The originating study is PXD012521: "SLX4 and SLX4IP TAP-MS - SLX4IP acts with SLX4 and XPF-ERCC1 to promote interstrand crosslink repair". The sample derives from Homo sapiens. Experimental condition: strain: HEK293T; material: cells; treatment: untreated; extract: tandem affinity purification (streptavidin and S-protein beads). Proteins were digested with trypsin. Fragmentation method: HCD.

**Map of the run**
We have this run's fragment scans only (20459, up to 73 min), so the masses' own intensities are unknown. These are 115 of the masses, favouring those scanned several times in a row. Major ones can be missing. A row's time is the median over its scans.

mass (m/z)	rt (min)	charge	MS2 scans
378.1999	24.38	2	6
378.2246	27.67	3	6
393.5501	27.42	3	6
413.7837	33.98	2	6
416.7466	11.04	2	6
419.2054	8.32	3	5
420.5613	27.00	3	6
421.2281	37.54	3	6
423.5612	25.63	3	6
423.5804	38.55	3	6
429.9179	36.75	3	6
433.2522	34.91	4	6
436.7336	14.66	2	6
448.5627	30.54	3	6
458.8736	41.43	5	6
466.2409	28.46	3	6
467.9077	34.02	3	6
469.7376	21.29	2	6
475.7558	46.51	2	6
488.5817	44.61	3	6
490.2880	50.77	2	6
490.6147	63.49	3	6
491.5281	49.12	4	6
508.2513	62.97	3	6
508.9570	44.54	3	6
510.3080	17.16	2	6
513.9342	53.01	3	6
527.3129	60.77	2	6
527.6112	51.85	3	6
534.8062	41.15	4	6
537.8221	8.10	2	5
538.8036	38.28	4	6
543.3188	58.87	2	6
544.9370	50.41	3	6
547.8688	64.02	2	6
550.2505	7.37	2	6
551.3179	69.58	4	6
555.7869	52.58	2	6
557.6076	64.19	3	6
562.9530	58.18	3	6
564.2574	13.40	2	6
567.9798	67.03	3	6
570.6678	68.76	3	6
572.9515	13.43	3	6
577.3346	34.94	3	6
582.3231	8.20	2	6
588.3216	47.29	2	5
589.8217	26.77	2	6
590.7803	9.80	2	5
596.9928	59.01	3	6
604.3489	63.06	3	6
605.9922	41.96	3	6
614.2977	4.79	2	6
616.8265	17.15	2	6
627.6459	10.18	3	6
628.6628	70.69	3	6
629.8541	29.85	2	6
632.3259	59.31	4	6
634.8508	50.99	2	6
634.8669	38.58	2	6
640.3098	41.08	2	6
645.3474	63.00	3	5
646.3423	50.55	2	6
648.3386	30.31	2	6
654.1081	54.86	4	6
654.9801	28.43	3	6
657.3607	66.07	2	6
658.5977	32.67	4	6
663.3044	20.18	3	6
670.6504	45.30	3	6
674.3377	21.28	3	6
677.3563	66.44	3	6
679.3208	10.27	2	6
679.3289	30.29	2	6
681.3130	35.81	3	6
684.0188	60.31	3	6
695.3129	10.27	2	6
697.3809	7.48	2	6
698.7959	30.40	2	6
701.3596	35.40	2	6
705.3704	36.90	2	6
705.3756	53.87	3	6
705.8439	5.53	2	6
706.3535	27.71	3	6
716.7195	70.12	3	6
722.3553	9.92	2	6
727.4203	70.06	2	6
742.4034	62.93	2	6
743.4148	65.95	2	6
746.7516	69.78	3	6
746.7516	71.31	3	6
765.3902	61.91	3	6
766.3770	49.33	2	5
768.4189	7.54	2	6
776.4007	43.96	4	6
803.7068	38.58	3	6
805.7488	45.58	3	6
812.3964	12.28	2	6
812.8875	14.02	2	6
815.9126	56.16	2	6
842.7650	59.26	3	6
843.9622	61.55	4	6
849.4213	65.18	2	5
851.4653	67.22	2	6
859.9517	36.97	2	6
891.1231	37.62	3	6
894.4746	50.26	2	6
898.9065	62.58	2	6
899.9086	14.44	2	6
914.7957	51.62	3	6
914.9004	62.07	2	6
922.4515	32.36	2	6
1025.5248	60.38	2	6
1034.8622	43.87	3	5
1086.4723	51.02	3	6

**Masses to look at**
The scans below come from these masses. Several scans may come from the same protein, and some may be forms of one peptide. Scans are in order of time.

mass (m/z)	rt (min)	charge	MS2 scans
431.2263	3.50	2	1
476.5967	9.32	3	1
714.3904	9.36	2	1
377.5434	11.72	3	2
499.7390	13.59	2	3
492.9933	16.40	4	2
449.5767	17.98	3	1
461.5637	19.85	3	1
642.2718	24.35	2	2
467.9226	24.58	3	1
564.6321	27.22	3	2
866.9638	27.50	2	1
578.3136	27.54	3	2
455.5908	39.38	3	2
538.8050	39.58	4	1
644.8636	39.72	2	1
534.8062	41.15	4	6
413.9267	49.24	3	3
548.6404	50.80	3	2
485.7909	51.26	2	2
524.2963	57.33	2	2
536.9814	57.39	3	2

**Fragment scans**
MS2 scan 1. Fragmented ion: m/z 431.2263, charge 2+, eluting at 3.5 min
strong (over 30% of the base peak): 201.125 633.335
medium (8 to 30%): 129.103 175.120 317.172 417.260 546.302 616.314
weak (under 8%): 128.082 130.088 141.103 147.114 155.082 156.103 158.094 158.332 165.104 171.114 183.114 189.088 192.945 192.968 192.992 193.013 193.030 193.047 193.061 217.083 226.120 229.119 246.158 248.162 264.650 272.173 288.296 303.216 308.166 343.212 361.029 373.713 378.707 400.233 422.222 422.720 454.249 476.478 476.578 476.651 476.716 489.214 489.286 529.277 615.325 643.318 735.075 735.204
What each peak is: 175.120 y(1) +R | 303.216 y(2) +K | 417.260 y(3) +N | 546.302 y(4) +E | 633.335 y(5) +S | 317.172 y(5)^2 | 373.713 y(6)^2 +I | 229.119 b(2) +DI | 158.094 y(1)-17 | 400.233 y(3)-17 | 529.277 y(4)-17 | 264.650 y(4)-18^2 | 615.325 y(5)-18 | 616.314 y(5)-17 | 308.166 y(5)-18^2 | 201.125 a(2) | 422.222 parent-18^2 | 189.088 int SE-28 | 217.083 int SE | 422.720 parent-18^2 M+1
First choice: DISENKR (85%); else something else (15%)

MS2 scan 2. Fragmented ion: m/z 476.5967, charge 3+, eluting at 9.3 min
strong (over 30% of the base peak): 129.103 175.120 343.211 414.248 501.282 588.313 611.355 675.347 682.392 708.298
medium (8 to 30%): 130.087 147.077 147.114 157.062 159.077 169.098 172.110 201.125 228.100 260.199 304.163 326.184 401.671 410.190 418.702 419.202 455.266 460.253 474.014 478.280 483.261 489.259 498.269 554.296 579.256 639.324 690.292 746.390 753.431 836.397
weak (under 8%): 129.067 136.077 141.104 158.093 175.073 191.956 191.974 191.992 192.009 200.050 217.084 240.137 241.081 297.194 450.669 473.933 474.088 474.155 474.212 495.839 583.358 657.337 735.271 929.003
What each peak is: 175.120 y(1) +R | 343.211 y(3) +PA | 172.110 y(3)^2 | 414.248 y(4) +A | 501.282 y(5) +S | 588.313 y(6) +S | 675.347 y(7) +S | 746.390 y(8) +A | 297.194 b(3) +KPA | 498.269 b(6) +SGG | 611.355 b(7) +L | 682.392 b(8) +A | 753.431 b(9) +A | 158.093 y(1)-17 | 326.184 y(3)-17 | 657.337 y(7)-18 | 583.358 a(7) | 141.104 int PA-28 | 147.077 int SS-28 | 157.062 int SS-18 | 159.077 int AS | 169.098 int PA | 175.073 int SS | 240.137 int APA | 483.261 int PASGGL
First choice: KPASGGLAASSSAPAR (99%)

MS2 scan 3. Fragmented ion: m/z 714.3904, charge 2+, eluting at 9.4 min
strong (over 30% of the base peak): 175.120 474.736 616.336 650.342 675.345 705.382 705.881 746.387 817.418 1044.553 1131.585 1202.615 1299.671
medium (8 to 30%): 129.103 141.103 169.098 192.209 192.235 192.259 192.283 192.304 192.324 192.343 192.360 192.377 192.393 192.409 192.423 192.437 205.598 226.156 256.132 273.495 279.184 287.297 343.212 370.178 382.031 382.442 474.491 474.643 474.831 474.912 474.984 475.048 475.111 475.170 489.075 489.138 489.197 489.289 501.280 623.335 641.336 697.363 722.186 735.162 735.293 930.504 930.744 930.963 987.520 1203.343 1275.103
Same neutral mass as scan 2, at another charge and at about the same time. Shared peaks include that scan's y(1), y(3), y(5), y(7) and y(8).
What each peak is: 175.120 y(1) +R | 343.212 y(3) +PA | 501.280 y(5) +SA | 675.345 y(7) +SS | 746.387 y(8) +A | 817.418 y(9) +A | 930.504 y(10) +L | 987.520 y(11) +G | 1044.553 y(12) +G | 1131.585 y(13) +S | 1202.615 y(14) +A | 1299.671 y(15) +P | 650.342 y(15)^2 | 226.156 b(2) +KP | 641.336 y(15)-18^2 | 279.184 b(3)-18 | 705.382 parent-18^2 | 705.881 parent-17^2 | 141.103 int PA-28 | 169.098 int PA | 256.132 int PAS
First choice: KPASGGLAASSSAPAR (99%)

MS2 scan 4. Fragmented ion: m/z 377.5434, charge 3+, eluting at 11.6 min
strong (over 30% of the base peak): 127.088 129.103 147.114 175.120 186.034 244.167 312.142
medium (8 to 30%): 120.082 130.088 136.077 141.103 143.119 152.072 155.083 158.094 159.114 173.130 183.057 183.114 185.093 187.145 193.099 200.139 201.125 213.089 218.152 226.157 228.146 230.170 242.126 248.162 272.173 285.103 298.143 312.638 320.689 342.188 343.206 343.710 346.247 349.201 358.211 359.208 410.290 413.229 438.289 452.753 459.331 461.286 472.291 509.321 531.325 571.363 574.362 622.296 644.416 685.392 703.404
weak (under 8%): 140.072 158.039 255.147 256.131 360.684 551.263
What each peak is: 147.114 y(1) +K | 218.152 y(2) +A | 346.247 y(3) +K | 459.331 y(4) +I | 230.170 y(4)^2 | 574.362 y(5) +D | 703.404 y(6) +E | 155.083 b(2) +GP | 129.103 y(1)-18 | 130.088 y(1)-17 | 201.125 y(2)-17 | 685.392 y(6)-18 | 127.088 a(2)
First choice: GPSSVEDIKAK (99%)

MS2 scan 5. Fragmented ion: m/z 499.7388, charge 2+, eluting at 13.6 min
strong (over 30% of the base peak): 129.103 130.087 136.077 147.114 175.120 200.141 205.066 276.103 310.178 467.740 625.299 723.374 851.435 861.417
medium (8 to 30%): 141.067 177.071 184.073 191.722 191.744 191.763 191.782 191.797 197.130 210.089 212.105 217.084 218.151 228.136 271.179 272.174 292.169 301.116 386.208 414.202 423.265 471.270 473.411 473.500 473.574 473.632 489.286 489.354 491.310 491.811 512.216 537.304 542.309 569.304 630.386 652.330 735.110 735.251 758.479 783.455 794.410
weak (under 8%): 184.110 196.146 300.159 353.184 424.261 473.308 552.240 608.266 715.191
What each peak is: 147.114 y(1) +K | 310.178 y(2) +Y | 423.265 y(3) +I | 537.304 y(4) +N | 652.330 y(5) +D | 723.374 y(6) +A | 794.410 y(7) +A | 851.435 y(8) +G | 205.066 b(2) +M[Oxidation]G | 276.103 b(3) +A | 129.103 y(1)-18 | 130.087 y(1)-17 | 292.169 y(2)-18 | 353.184 y(6)-18^2 | 141.067 b(2)-64 | 212.105 b(3)-64 | 512.216 b(6)-64 | 625.299 b(7)-64 | 177.071 a(2) | 467.740 parent-64^2 | 301.116 int ADN | 414.202 int ADNI | 136.077 Y immonium
First choice: M[Oxidation]GAADNIYK (99%)

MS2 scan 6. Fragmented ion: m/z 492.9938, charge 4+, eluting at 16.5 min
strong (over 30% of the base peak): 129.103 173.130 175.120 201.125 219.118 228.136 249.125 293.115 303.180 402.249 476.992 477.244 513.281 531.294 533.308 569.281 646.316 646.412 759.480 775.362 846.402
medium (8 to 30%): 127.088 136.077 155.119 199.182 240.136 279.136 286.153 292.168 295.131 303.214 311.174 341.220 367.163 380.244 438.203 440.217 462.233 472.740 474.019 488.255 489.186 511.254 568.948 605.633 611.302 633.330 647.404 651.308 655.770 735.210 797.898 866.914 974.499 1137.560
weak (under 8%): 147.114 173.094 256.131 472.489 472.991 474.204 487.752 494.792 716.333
What each peak is: 175.120 y(1) +R | 303.180 y(2) +Q | 402.249 y(3) +V | 531.294 y(4) +E | 646.316 y(5) +D | 775.362 y(6) +E | 846.402 y(7) +A | 974.499 y(8) +K | 487.752 y(8)^2 | 1137.560 y(9) +Y | 569.281 y(9)^2 | 633.330 y(10)^2 +K | 797.898 y(13)^2 +EAE | 286.153 y(2)-17 | 513.281 y(4)-18 | 311.174 b(3)-64 | 440.217 b(4)-64 | 511.254 b(5)-64 | 219.118 a(2) | 476.992 parent-64^4 | 136.077 Y immonium | 477.244 parent-64^4 M+1 | 488.255 y(8)^2 M+1
First choice: M[Oxidation]VQEAEKYKAEDEVQR (99%)

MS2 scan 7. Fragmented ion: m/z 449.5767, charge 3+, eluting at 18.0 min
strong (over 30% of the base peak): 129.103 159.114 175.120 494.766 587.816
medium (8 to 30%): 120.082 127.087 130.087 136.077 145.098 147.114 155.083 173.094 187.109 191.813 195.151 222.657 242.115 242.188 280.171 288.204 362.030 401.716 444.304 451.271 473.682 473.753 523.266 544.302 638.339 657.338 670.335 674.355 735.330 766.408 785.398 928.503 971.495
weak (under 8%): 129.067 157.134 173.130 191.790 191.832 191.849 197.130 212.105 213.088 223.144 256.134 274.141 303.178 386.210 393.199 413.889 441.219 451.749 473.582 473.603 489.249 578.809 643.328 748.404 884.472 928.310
What each peak is: 175.120 y(1) +R | 288.204 y(2) +I | 444.304 y(3) +R | 222.657 y(3)^2 | 280.171 y(4)^2 +D | 674.355 y(5) +D | 401.716 y(6)^2 +Q | 494.766 y(8)^2 +SV | 544.302 y(9)^2 +V | 587.816 y(10)^2 +S | 638.339 y(11)^2 +T | 173.094 b(2) +AT | 657.338 y(5)-17 | 785.398 y(6)-17 | 393.199 y(6)-17^2 | 884.472 y(7)-17 | 971.495 y(8)-17 | 578.809 y(10)-18^2 | 155.083 b(2)-18 | 242.115 b(3)-18 | 145.098 a(2) | 159.114 int SV-28 | 187.109 int SV | 274.141 int SVS
First choice: ATSVSVQDDRIR (99%)

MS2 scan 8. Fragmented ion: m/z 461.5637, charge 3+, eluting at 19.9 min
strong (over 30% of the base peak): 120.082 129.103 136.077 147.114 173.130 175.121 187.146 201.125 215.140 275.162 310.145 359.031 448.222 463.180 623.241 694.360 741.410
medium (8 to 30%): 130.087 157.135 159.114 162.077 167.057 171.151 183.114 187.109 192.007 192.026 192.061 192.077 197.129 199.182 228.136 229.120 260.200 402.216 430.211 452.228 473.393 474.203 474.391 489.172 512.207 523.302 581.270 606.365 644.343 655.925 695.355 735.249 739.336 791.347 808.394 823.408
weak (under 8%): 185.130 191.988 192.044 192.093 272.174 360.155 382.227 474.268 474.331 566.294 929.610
What each peak is: 147.114 y(1) +K | 310.145 y(2) +M[Dioxidation] | 512.207 y(4) +SD | 739.336 y(6) +VQ | 448.222 b(4) | 644.343 b(6) +PV | 129.103 y(1)-18 | 130.087 y(1)-17 | 623.241 y(5)-17 | 430.211 b(4)-18 | 120.082 F immonium
First choice: KFGDPVVQSDM[Dioxidation]K (40%); else something else (60%)

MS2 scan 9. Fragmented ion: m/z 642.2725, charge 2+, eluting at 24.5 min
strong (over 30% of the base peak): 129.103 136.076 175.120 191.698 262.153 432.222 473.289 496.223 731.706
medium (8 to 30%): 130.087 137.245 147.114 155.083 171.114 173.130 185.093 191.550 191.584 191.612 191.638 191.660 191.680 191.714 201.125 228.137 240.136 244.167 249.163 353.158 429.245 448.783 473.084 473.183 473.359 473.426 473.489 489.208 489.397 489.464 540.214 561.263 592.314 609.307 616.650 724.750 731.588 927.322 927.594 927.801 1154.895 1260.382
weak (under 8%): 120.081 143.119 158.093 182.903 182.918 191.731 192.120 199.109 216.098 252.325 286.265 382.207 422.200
What each peak is: -
First choice: unidentified

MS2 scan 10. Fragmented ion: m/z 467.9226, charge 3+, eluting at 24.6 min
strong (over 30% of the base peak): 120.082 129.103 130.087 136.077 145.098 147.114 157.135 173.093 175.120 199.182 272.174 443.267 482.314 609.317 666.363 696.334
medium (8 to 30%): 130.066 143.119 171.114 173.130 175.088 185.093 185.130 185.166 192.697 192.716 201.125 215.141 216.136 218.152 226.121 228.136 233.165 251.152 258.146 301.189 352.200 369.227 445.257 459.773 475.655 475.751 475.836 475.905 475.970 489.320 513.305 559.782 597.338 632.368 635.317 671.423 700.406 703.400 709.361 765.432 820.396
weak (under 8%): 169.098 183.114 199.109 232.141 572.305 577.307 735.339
What each peak is: 147.114 y(1) +K | 218.152 y(2) +A | 443.267 y(4) +PQ | 572.305 y(5) +E | 700.406 y(6) +K | 559.782 y(9)^2 +SEW[Oxidation] | 609.317 y(10)^2 +V | 185.130 b(2) +AL | 129.103 y(1)-18 | 130.087 y(1)-17 | 201.125 y(2)-17 | 157.135 a(2)
First choice: ALVSEW[Oxidation]KEPQAK (70%); else something else (30%)

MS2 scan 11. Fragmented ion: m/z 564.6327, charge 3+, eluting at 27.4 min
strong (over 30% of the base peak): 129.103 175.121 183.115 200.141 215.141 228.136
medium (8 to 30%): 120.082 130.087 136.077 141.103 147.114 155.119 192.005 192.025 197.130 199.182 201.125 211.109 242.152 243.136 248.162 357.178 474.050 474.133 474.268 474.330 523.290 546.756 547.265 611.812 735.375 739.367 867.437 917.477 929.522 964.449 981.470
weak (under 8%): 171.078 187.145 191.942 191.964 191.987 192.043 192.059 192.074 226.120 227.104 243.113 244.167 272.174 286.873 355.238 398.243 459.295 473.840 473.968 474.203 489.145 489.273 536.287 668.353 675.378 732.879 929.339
What each peak is: 147.114 y(1) +K | 248.162 y(2) +T | 523.290 y(4) +M[Oxidation]K | 739.367 y(6) +TD | 867.437 y(7) +Q | 981.470 y(8) +N | 611.812 y(10)^2 +LQ | 668.353 y(11)^2 +I | 732.879 y(12)^2 +E | 228.136 b(2) +NL | 357.178 b(3) +E | 129.103 y(1)-18 | 130.087 y(1)-17 | 459.295 y(4)-64 | 917.477 y(8)-64 | 964.449 y(8)-17 | 546.756 y(9)-17^2 | 211.109 b(2)-17 | 200.141 a(2) | 355.238 int ILQ
First choice: NLEILQNQTDM[Oxidation]KTK (99%)

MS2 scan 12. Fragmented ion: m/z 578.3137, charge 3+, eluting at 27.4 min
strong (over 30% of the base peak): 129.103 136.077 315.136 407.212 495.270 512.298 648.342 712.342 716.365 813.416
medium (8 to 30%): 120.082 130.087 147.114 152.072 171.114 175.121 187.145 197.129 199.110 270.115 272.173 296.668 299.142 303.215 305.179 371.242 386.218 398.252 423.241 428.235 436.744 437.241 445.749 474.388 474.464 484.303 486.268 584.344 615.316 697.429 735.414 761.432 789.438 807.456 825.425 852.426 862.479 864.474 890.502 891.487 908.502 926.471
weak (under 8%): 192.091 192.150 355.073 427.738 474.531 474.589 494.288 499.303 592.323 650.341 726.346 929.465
What each peak is: 147.114 y(1) +K | 712.342 y(6) | 825.425 y(7) +I | 926.471 y(8) +T | 398.252 b(3) +QLR | 512.298 b(4) +N | 305.179 b(5)^2 +P | 807.456 b(7) +PT | 908.502 b(8) +T | 129.103 y(1)-18 | 130.087 y(1)-17 | 648.342 y(6)-64 | 761.432 y(7)-64 | 862.479 y(8)-64 | 494.288 b(4)-18 | 495.270 b(4)-17 | 592.323 b(5)-17 | 296.668 b(5)-17^2 | 789.438 b(7)-18 | 445.749 b(8)-18^2 | 484.303 a(4)
First choice: QLRNPPTTIGM[Oxidation]M[Oxidation]TLK (99%)

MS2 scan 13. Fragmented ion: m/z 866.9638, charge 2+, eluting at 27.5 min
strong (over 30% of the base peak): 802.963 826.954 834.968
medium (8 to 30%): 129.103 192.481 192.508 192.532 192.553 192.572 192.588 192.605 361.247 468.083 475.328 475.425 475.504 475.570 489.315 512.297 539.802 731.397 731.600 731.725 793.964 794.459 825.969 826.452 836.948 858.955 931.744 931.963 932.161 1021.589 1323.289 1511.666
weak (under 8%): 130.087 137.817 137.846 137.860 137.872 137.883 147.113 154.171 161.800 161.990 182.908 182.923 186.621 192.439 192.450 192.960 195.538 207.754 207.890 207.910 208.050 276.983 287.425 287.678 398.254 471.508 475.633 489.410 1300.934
The same neutral mass as scan 12, in a different charge state and at about the same time. Recurring here: that scan's b(3), b(4) and y(1).
What each peak is: 147.113 y(1) +K | 361.247 y(3) +TL | 398.254 b(3) +QLR | 512.297 b(4) +N | 1021.589 b(9) | 539.802 b(10)^2 +G | 129.103 y(1)-18 | 130.087 y(1)-17 | 834.968 parent-64^2
First choice: QLRNPPTTIGM[Oxidation]M[Oxidation]TLK (90%)

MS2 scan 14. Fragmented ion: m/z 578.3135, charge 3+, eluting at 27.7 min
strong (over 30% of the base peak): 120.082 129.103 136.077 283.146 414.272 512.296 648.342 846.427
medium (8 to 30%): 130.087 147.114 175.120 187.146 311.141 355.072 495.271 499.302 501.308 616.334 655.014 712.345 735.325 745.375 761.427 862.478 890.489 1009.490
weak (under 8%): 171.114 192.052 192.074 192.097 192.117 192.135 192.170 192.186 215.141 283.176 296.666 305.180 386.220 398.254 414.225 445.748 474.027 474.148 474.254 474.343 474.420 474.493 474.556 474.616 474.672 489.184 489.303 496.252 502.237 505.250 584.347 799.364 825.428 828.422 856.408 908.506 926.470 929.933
The same precursor as scan 12 and at about the same time. The peaks in common include that scan's b(3), b(4), b(5)^2, b(8), y(1), y(6), y(7) and y(8).
What each peak is: 147.114 y(1) +K | 712.345 y(6) | 825.428 y(7) +I | 926.470 y(8) +T | 398.254 b(3) +QLR | 512.296 b(4) +N | 305.180 b(5)^2 +P | 908.506 b(8) +PTT | 129.103 y(1)-18 | 130.087 y(1)-17 | 648.342 y(6)-64 | 761.427 y(7)-64 | 862.478 y(8)-64 | 495.271 b(4)-17 | 296.666 b(5)-17^2 | 890.489 b(8)-18 | 445.748 b(8)-18^2
First choice: QLRNPPTTIGM[Oxidation]M[Oxidation]TLK (99%)
Probable co-eluting peptide: FYTEDSPGLK (2+, m/z 578.79): 311.141 b(2) | 414.272 y(4) | 501.308 y(5) | 616.334 y(6) | 745.375 y(7) | 846.427 y(8) | 1009.490 y(9)

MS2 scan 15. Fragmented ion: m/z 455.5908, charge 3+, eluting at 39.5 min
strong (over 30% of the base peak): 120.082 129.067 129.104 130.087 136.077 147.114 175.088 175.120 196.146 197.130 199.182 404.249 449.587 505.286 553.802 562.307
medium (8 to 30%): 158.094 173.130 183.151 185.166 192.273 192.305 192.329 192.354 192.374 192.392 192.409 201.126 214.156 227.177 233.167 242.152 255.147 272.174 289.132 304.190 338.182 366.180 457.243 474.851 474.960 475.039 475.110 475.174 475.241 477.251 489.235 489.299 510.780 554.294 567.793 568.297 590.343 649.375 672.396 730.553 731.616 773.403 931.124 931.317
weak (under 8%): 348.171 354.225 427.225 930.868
What each peak is: 175.120 y(1) +R | 304.190 y(4)^2 +LYR | 404.249 y(6)^2 +TV | 505.286 y(7)^2 +W[Oxidation] | 562.307 y(8)^2 +N | 242.152 b(2) +QI | 158.094 y(1)-17 | 590.343 y(4)-17 | 338.182 b(3)-18 | 214.156 a(2) | 449.587 parent-18^3 | 136.077 Y immonium
First choice: QINW[Oxidation]TVLYRR (90%)

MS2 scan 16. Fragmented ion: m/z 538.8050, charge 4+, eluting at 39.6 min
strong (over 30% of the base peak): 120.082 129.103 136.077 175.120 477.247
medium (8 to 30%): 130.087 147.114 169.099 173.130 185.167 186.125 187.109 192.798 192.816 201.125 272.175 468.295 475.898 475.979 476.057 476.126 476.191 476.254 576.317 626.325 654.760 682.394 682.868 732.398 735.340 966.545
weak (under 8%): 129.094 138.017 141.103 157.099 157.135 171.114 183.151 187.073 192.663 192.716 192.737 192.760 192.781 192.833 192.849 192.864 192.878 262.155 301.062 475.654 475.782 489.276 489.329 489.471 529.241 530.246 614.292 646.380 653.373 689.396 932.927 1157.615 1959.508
What each peak is: 175.120 y(1) +R | 477.247 y(5) | 576.317 y(6) +V | 689.396 y(7) +L | 187.073 b(2) +DA | 626.325 b(11)^2 | 682.868 b(12)^2 +I | 732.398 b(13)^2 +V | 653.373 b(6)-18
First choice: DAKLDKSQIHDIVLVGGSTR (85%); else something else (15%)

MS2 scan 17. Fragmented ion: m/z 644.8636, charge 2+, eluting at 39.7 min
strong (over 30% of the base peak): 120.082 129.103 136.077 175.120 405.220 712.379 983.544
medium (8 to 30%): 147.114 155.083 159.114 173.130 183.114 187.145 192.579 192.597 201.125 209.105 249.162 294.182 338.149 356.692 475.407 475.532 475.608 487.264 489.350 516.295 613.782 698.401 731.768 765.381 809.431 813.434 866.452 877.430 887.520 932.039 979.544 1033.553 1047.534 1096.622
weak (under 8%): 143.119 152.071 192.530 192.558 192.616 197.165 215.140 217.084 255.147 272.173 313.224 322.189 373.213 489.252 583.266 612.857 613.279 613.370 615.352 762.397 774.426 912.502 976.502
What each peak is: 175.120 y(1) +R | 487.264 y(4) +PQS | 976.502 y(9) | 1047.534 y(10) +A | 313.224 b(3) +KLA | 698.401 b(7)-17
First choice: KLAALMSSPQSR (90%)

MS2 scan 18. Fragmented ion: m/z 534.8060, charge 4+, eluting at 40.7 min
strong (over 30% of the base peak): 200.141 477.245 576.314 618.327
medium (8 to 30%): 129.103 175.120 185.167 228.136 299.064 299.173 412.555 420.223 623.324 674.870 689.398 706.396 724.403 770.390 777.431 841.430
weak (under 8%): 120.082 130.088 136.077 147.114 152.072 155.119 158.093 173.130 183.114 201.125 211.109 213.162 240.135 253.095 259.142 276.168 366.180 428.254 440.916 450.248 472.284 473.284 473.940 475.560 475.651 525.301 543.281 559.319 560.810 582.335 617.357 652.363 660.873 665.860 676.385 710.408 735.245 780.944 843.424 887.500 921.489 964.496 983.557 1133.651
What each peak is: 175.120 y(1) +R | 276.168 y(2) +T | 420.223 y(4) +GS | 477.245 y(5) +G | 576.314 y(6) +V | 689.398 y(7) +L | 428.254 b(4) | 543.281 b(5) +D | 983.557 b(9) | 560.810 b(10)^2 +H | 618.327 b(11)^2 +D | 412.555 b(11)^3 | 674.870 b(12)^2 +L | 450.248 b(12)^3 | 724.403 b(13)^2 +V | 780.944 b(14)^2 +L | 887.500 b(17)^2 +VGG | 158.093 y(1)-17 | 259.142 y(2)-17 | 665.860 b(12)-18^2 | 185.167 int LV-28 | 200.141 int AK | 213.162 int LV | 253.095 int HD | 366.180 int IHD
First choice: DAKLDKAQIHDLVLVGGSTR (99%)

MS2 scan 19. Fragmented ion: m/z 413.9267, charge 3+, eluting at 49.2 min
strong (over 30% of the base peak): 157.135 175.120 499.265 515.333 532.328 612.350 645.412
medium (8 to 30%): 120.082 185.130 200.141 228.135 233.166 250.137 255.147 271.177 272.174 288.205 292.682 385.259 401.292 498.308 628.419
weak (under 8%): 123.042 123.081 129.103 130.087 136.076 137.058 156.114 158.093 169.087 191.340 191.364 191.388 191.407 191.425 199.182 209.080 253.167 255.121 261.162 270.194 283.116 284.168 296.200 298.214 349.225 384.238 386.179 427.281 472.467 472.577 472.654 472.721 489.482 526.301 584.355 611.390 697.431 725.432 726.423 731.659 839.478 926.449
What each peak is: 175.120 y(1) +R | 288.205 y(2) +I | 401.292 y(3) +I | 515.333 y(4) +N | 628.419 y(5) +L | 270.194 b(2) +LR | 384.238 b(3) +N | 499.265 b(4) +D | 250.137 b(4)^2 | 612.350 b(5) +L | 725.432 b(6) +L | 839.478 b(7) +N | 158.093 y(1)-17 | 271.177 y(2)-17 | 498.308 y(4)-17 | 611.390 y(5)-17 | 253.167 b(2)-17 | 584.355 a(5) | 200.141 int LN-28 | 228.135 int LN | 386.179 int RND
First choice: LRNDLLNIIR (99%)

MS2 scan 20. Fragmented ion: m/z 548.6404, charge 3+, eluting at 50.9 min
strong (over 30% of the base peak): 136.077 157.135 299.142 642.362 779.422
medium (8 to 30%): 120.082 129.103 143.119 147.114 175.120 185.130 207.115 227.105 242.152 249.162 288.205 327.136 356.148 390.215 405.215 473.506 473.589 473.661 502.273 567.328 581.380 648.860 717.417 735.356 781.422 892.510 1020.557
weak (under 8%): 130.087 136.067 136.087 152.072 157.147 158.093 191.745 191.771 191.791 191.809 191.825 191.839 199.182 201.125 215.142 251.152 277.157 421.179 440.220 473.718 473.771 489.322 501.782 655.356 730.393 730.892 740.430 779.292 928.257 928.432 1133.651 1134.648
What each peak is: 175.120 y(1) +R | 288.205 y(2) +L | 642.362 y(5) +PQE | 779.422 y(6) +H | 390.215 y(6)^2 | 892.510 y(7) +I | 1020.557 y(8) +Q | 1133.651 y(9) +L | 567.328 y(9)^2 | 648.860 y(10)^2 +Y | 730.393 y(11)^2 +Y | 185.130 b(2) +AL | 501.782 b(8)^2 | 158.093 y(1)-17 | 502.273 y(8)-17^2 | 157.135 a(2) | 242.152 int LQ | 249.162 int LY-28 | 251.152 int IH | 277.157 int LY | 299.142 int YY-28 | 327.136 int YY | 405.215 int YLQ | 440.220 int LYY | 136.077 Y immonium | 730.892 y(11)^2 M+1
First choice: ALYYLQIHPQELR (99%)

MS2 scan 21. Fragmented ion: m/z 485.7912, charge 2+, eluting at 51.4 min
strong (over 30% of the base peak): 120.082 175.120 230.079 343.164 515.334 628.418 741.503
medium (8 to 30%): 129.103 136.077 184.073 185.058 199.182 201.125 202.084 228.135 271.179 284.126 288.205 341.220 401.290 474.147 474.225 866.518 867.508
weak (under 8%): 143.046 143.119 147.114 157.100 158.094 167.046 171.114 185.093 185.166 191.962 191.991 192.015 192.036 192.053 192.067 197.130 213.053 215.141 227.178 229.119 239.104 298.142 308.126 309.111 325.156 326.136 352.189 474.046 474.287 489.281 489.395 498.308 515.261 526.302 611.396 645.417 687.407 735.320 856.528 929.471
Relative to scan 19, this peptide measures about 269.19 Da lighter. Recurring here: that scan's y(1), y(2), y(3), y(4) and y(5). Shifted by that mass: that scan's b(4) to 230.079 (b(2) here), b(5) to 343.164 (b(3) here).
What each peak is: 175.120 y(1) +R | 288.205 y(2) +I | 401.290 y(3) +I | 515.334 y(4) +N | 628.418 y(5) +L | 741.503 y(6) +L | 856.528 y(7) +D | 230.079 b(2) +ND | 343.164 b(3) +L | 158.094 y(1)-17 | 271.179 y(2)-17 | 498.308 y(4)-17 | 611.396 y(5)-17 | 213.053 b(2)-17 | 325.156 b(3)-18 | 326.136 b(3)-17 | 202.084 a(2) | 199.182 int LL-28 | 201.125 int DL-28 | 227.178 int LL | 228.135 int LN | 229.119 int DL | 341.220 int LLN
First choice: NDLLNIIR (99%)

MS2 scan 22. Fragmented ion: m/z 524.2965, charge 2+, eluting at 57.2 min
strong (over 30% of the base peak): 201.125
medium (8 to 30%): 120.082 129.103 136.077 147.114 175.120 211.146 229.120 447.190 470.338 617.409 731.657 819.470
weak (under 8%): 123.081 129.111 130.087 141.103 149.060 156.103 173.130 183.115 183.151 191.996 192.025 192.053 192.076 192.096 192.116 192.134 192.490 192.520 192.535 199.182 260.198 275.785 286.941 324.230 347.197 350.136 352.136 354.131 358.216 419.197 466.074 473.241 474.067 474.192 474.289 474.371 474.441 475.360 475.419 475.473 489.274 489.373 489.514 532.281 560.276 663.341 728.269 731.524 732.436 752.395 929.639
What each peak is: 147.114 y(1) +K | 260.198 y(2) +I | 470.338 y(4) +PL | 617.409 y(5) +F | 732.436 y(6) +D | 819.470 y(7) +S | 229.120 b(2) +DL | 129.103 y(1)-18 | 130.087 y(1)-17 | 201.125 a(2) | 183.151 int PL-28 | 211.146 int PL | 324.230 int PLI | 350.136 int SDF | 358.216 int FPL | 447.190 int SDFP | 473.241 int DFPL | 120.082 F immonium
First choice: DLSDFPLIK (99%)

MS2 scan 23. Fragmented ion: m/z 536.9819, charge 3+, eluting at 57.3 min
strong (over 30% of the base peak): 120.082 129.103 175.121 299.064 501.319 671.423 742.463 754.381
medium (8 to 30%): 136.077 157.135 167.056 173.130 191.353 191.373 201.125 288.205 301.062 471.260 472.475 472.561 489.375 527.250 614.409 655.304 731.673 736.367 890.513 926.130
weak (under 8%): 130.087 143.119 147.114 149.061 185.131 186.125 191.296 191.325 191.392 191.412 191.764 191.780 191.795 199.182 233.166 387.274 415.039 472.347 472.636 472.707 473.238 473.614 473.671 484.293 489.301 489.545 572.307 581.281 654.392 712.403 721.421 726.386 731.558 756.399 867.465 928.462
What each peak is: 175.121 y(1) +R | 288.205 y(2) +L | 387.274 y(3) +V | 501.319 y(4) +N | 614.409 y(5) +L | 671.423 y(6) +G | 742.463 y(7) +A | 527.250 b(5) | 655.304 b(7) +AG | 754.381 b(8) +V | 867.465 b(9) +I | 484.293 y(4)-17 | 654.392 y(6)-17 | 736.367 b(8)-18 | 726.386 a(8) | 157.135 int IA-28 | 185.131 int IA
First choice: [Gln->pyro-Glu]-QATKDAGVIAGLNVLR (99%)

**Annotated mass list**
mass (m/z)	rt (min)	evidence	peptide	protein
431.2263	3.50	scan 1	DISENKR	-
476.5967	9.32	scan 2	KPASGGLAASSSAPAR	MSH3
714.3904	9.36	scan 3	KPASGGLAASSSAPAR	MSH3
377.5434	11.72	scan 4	GPSSVEDIKAK	NPM1
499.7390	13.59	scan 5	M[Oxidation]GAADNIYK	MSH3
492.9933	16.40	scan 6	M[Oxidation]VQEAEKYKAEDEVQR	HSPA1A
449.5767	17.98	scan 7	ATSVSVQDDRIR	MSH3
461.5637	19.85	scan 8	KFGDPVVQSDM[Dioxidation]K (only a guess)	HSPA1A, if the peptide is right
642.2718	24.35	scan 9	no label	-
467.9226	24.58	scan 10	ALVSEW[Oxidation]KEPQAK (uncertain)	DDB1, if the peptide is right
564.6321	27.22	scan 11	NLEILQNQTDM[Oxidation]KTK	MSH3
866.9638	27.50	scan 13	QLRNPPTTIGM[Oxidation]M[Oxidation]TLK	TERF2
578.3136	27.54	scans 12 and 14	QLRNPPTTIGM[Oxidation]M[Oxidation]TLK	TERF2
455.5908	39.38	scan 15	QINW[Oxidation]TVLYRR	RPL24
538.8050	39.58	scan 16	DAKLDKSQIHDIVLVGGSTR	HSPA8
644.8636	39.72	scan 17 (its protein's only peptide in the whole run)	KLAALMSSPQSR	USPL1 (rests on one peptide)
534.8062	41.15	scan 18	DAKLDKAQIHDLVLVGGSTR	HSPA1A
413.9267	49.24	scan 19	LRNDLLNIIR	TERF2
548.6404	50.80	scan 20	ALYYLQIHPQELR	DDB1
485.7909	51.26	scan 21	NDLLNIIR	TERF2
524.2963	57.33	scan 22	DLSDFPLIK	MSH3
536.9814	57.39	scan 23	[Gln->pyro-Glu]-QATKDAGVIAGLNVLR	HSPA1A (or a close relative)

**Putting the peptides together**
- Scans 2, 3, 5, 7, 11 and 22: 5 peptides of DNA mismatch repair protein Msh3 (MSH3, P20585). These scans cover residues 5-20, 443-454, 544-557, 705-713 and 939-947 of its 1137 residues.
- Scans 6, 18 and 23: 3 peptides of Heat shock 70 kDa protein 1A (HSPA1A, P0DMV8). These scans cover residues 156-171, 323-342 and 518-533 of its 641 residues. 1 of the peptides could also come from a close relative. Scan 8 may belong here too.
- Scans 12, 13, 14, 19 and 21: 3 peptides of Telomeric repeat-binding factor 2 (TERF2, Q15554). These scans cover residues 233-242 and 317-331 of its 542 residues.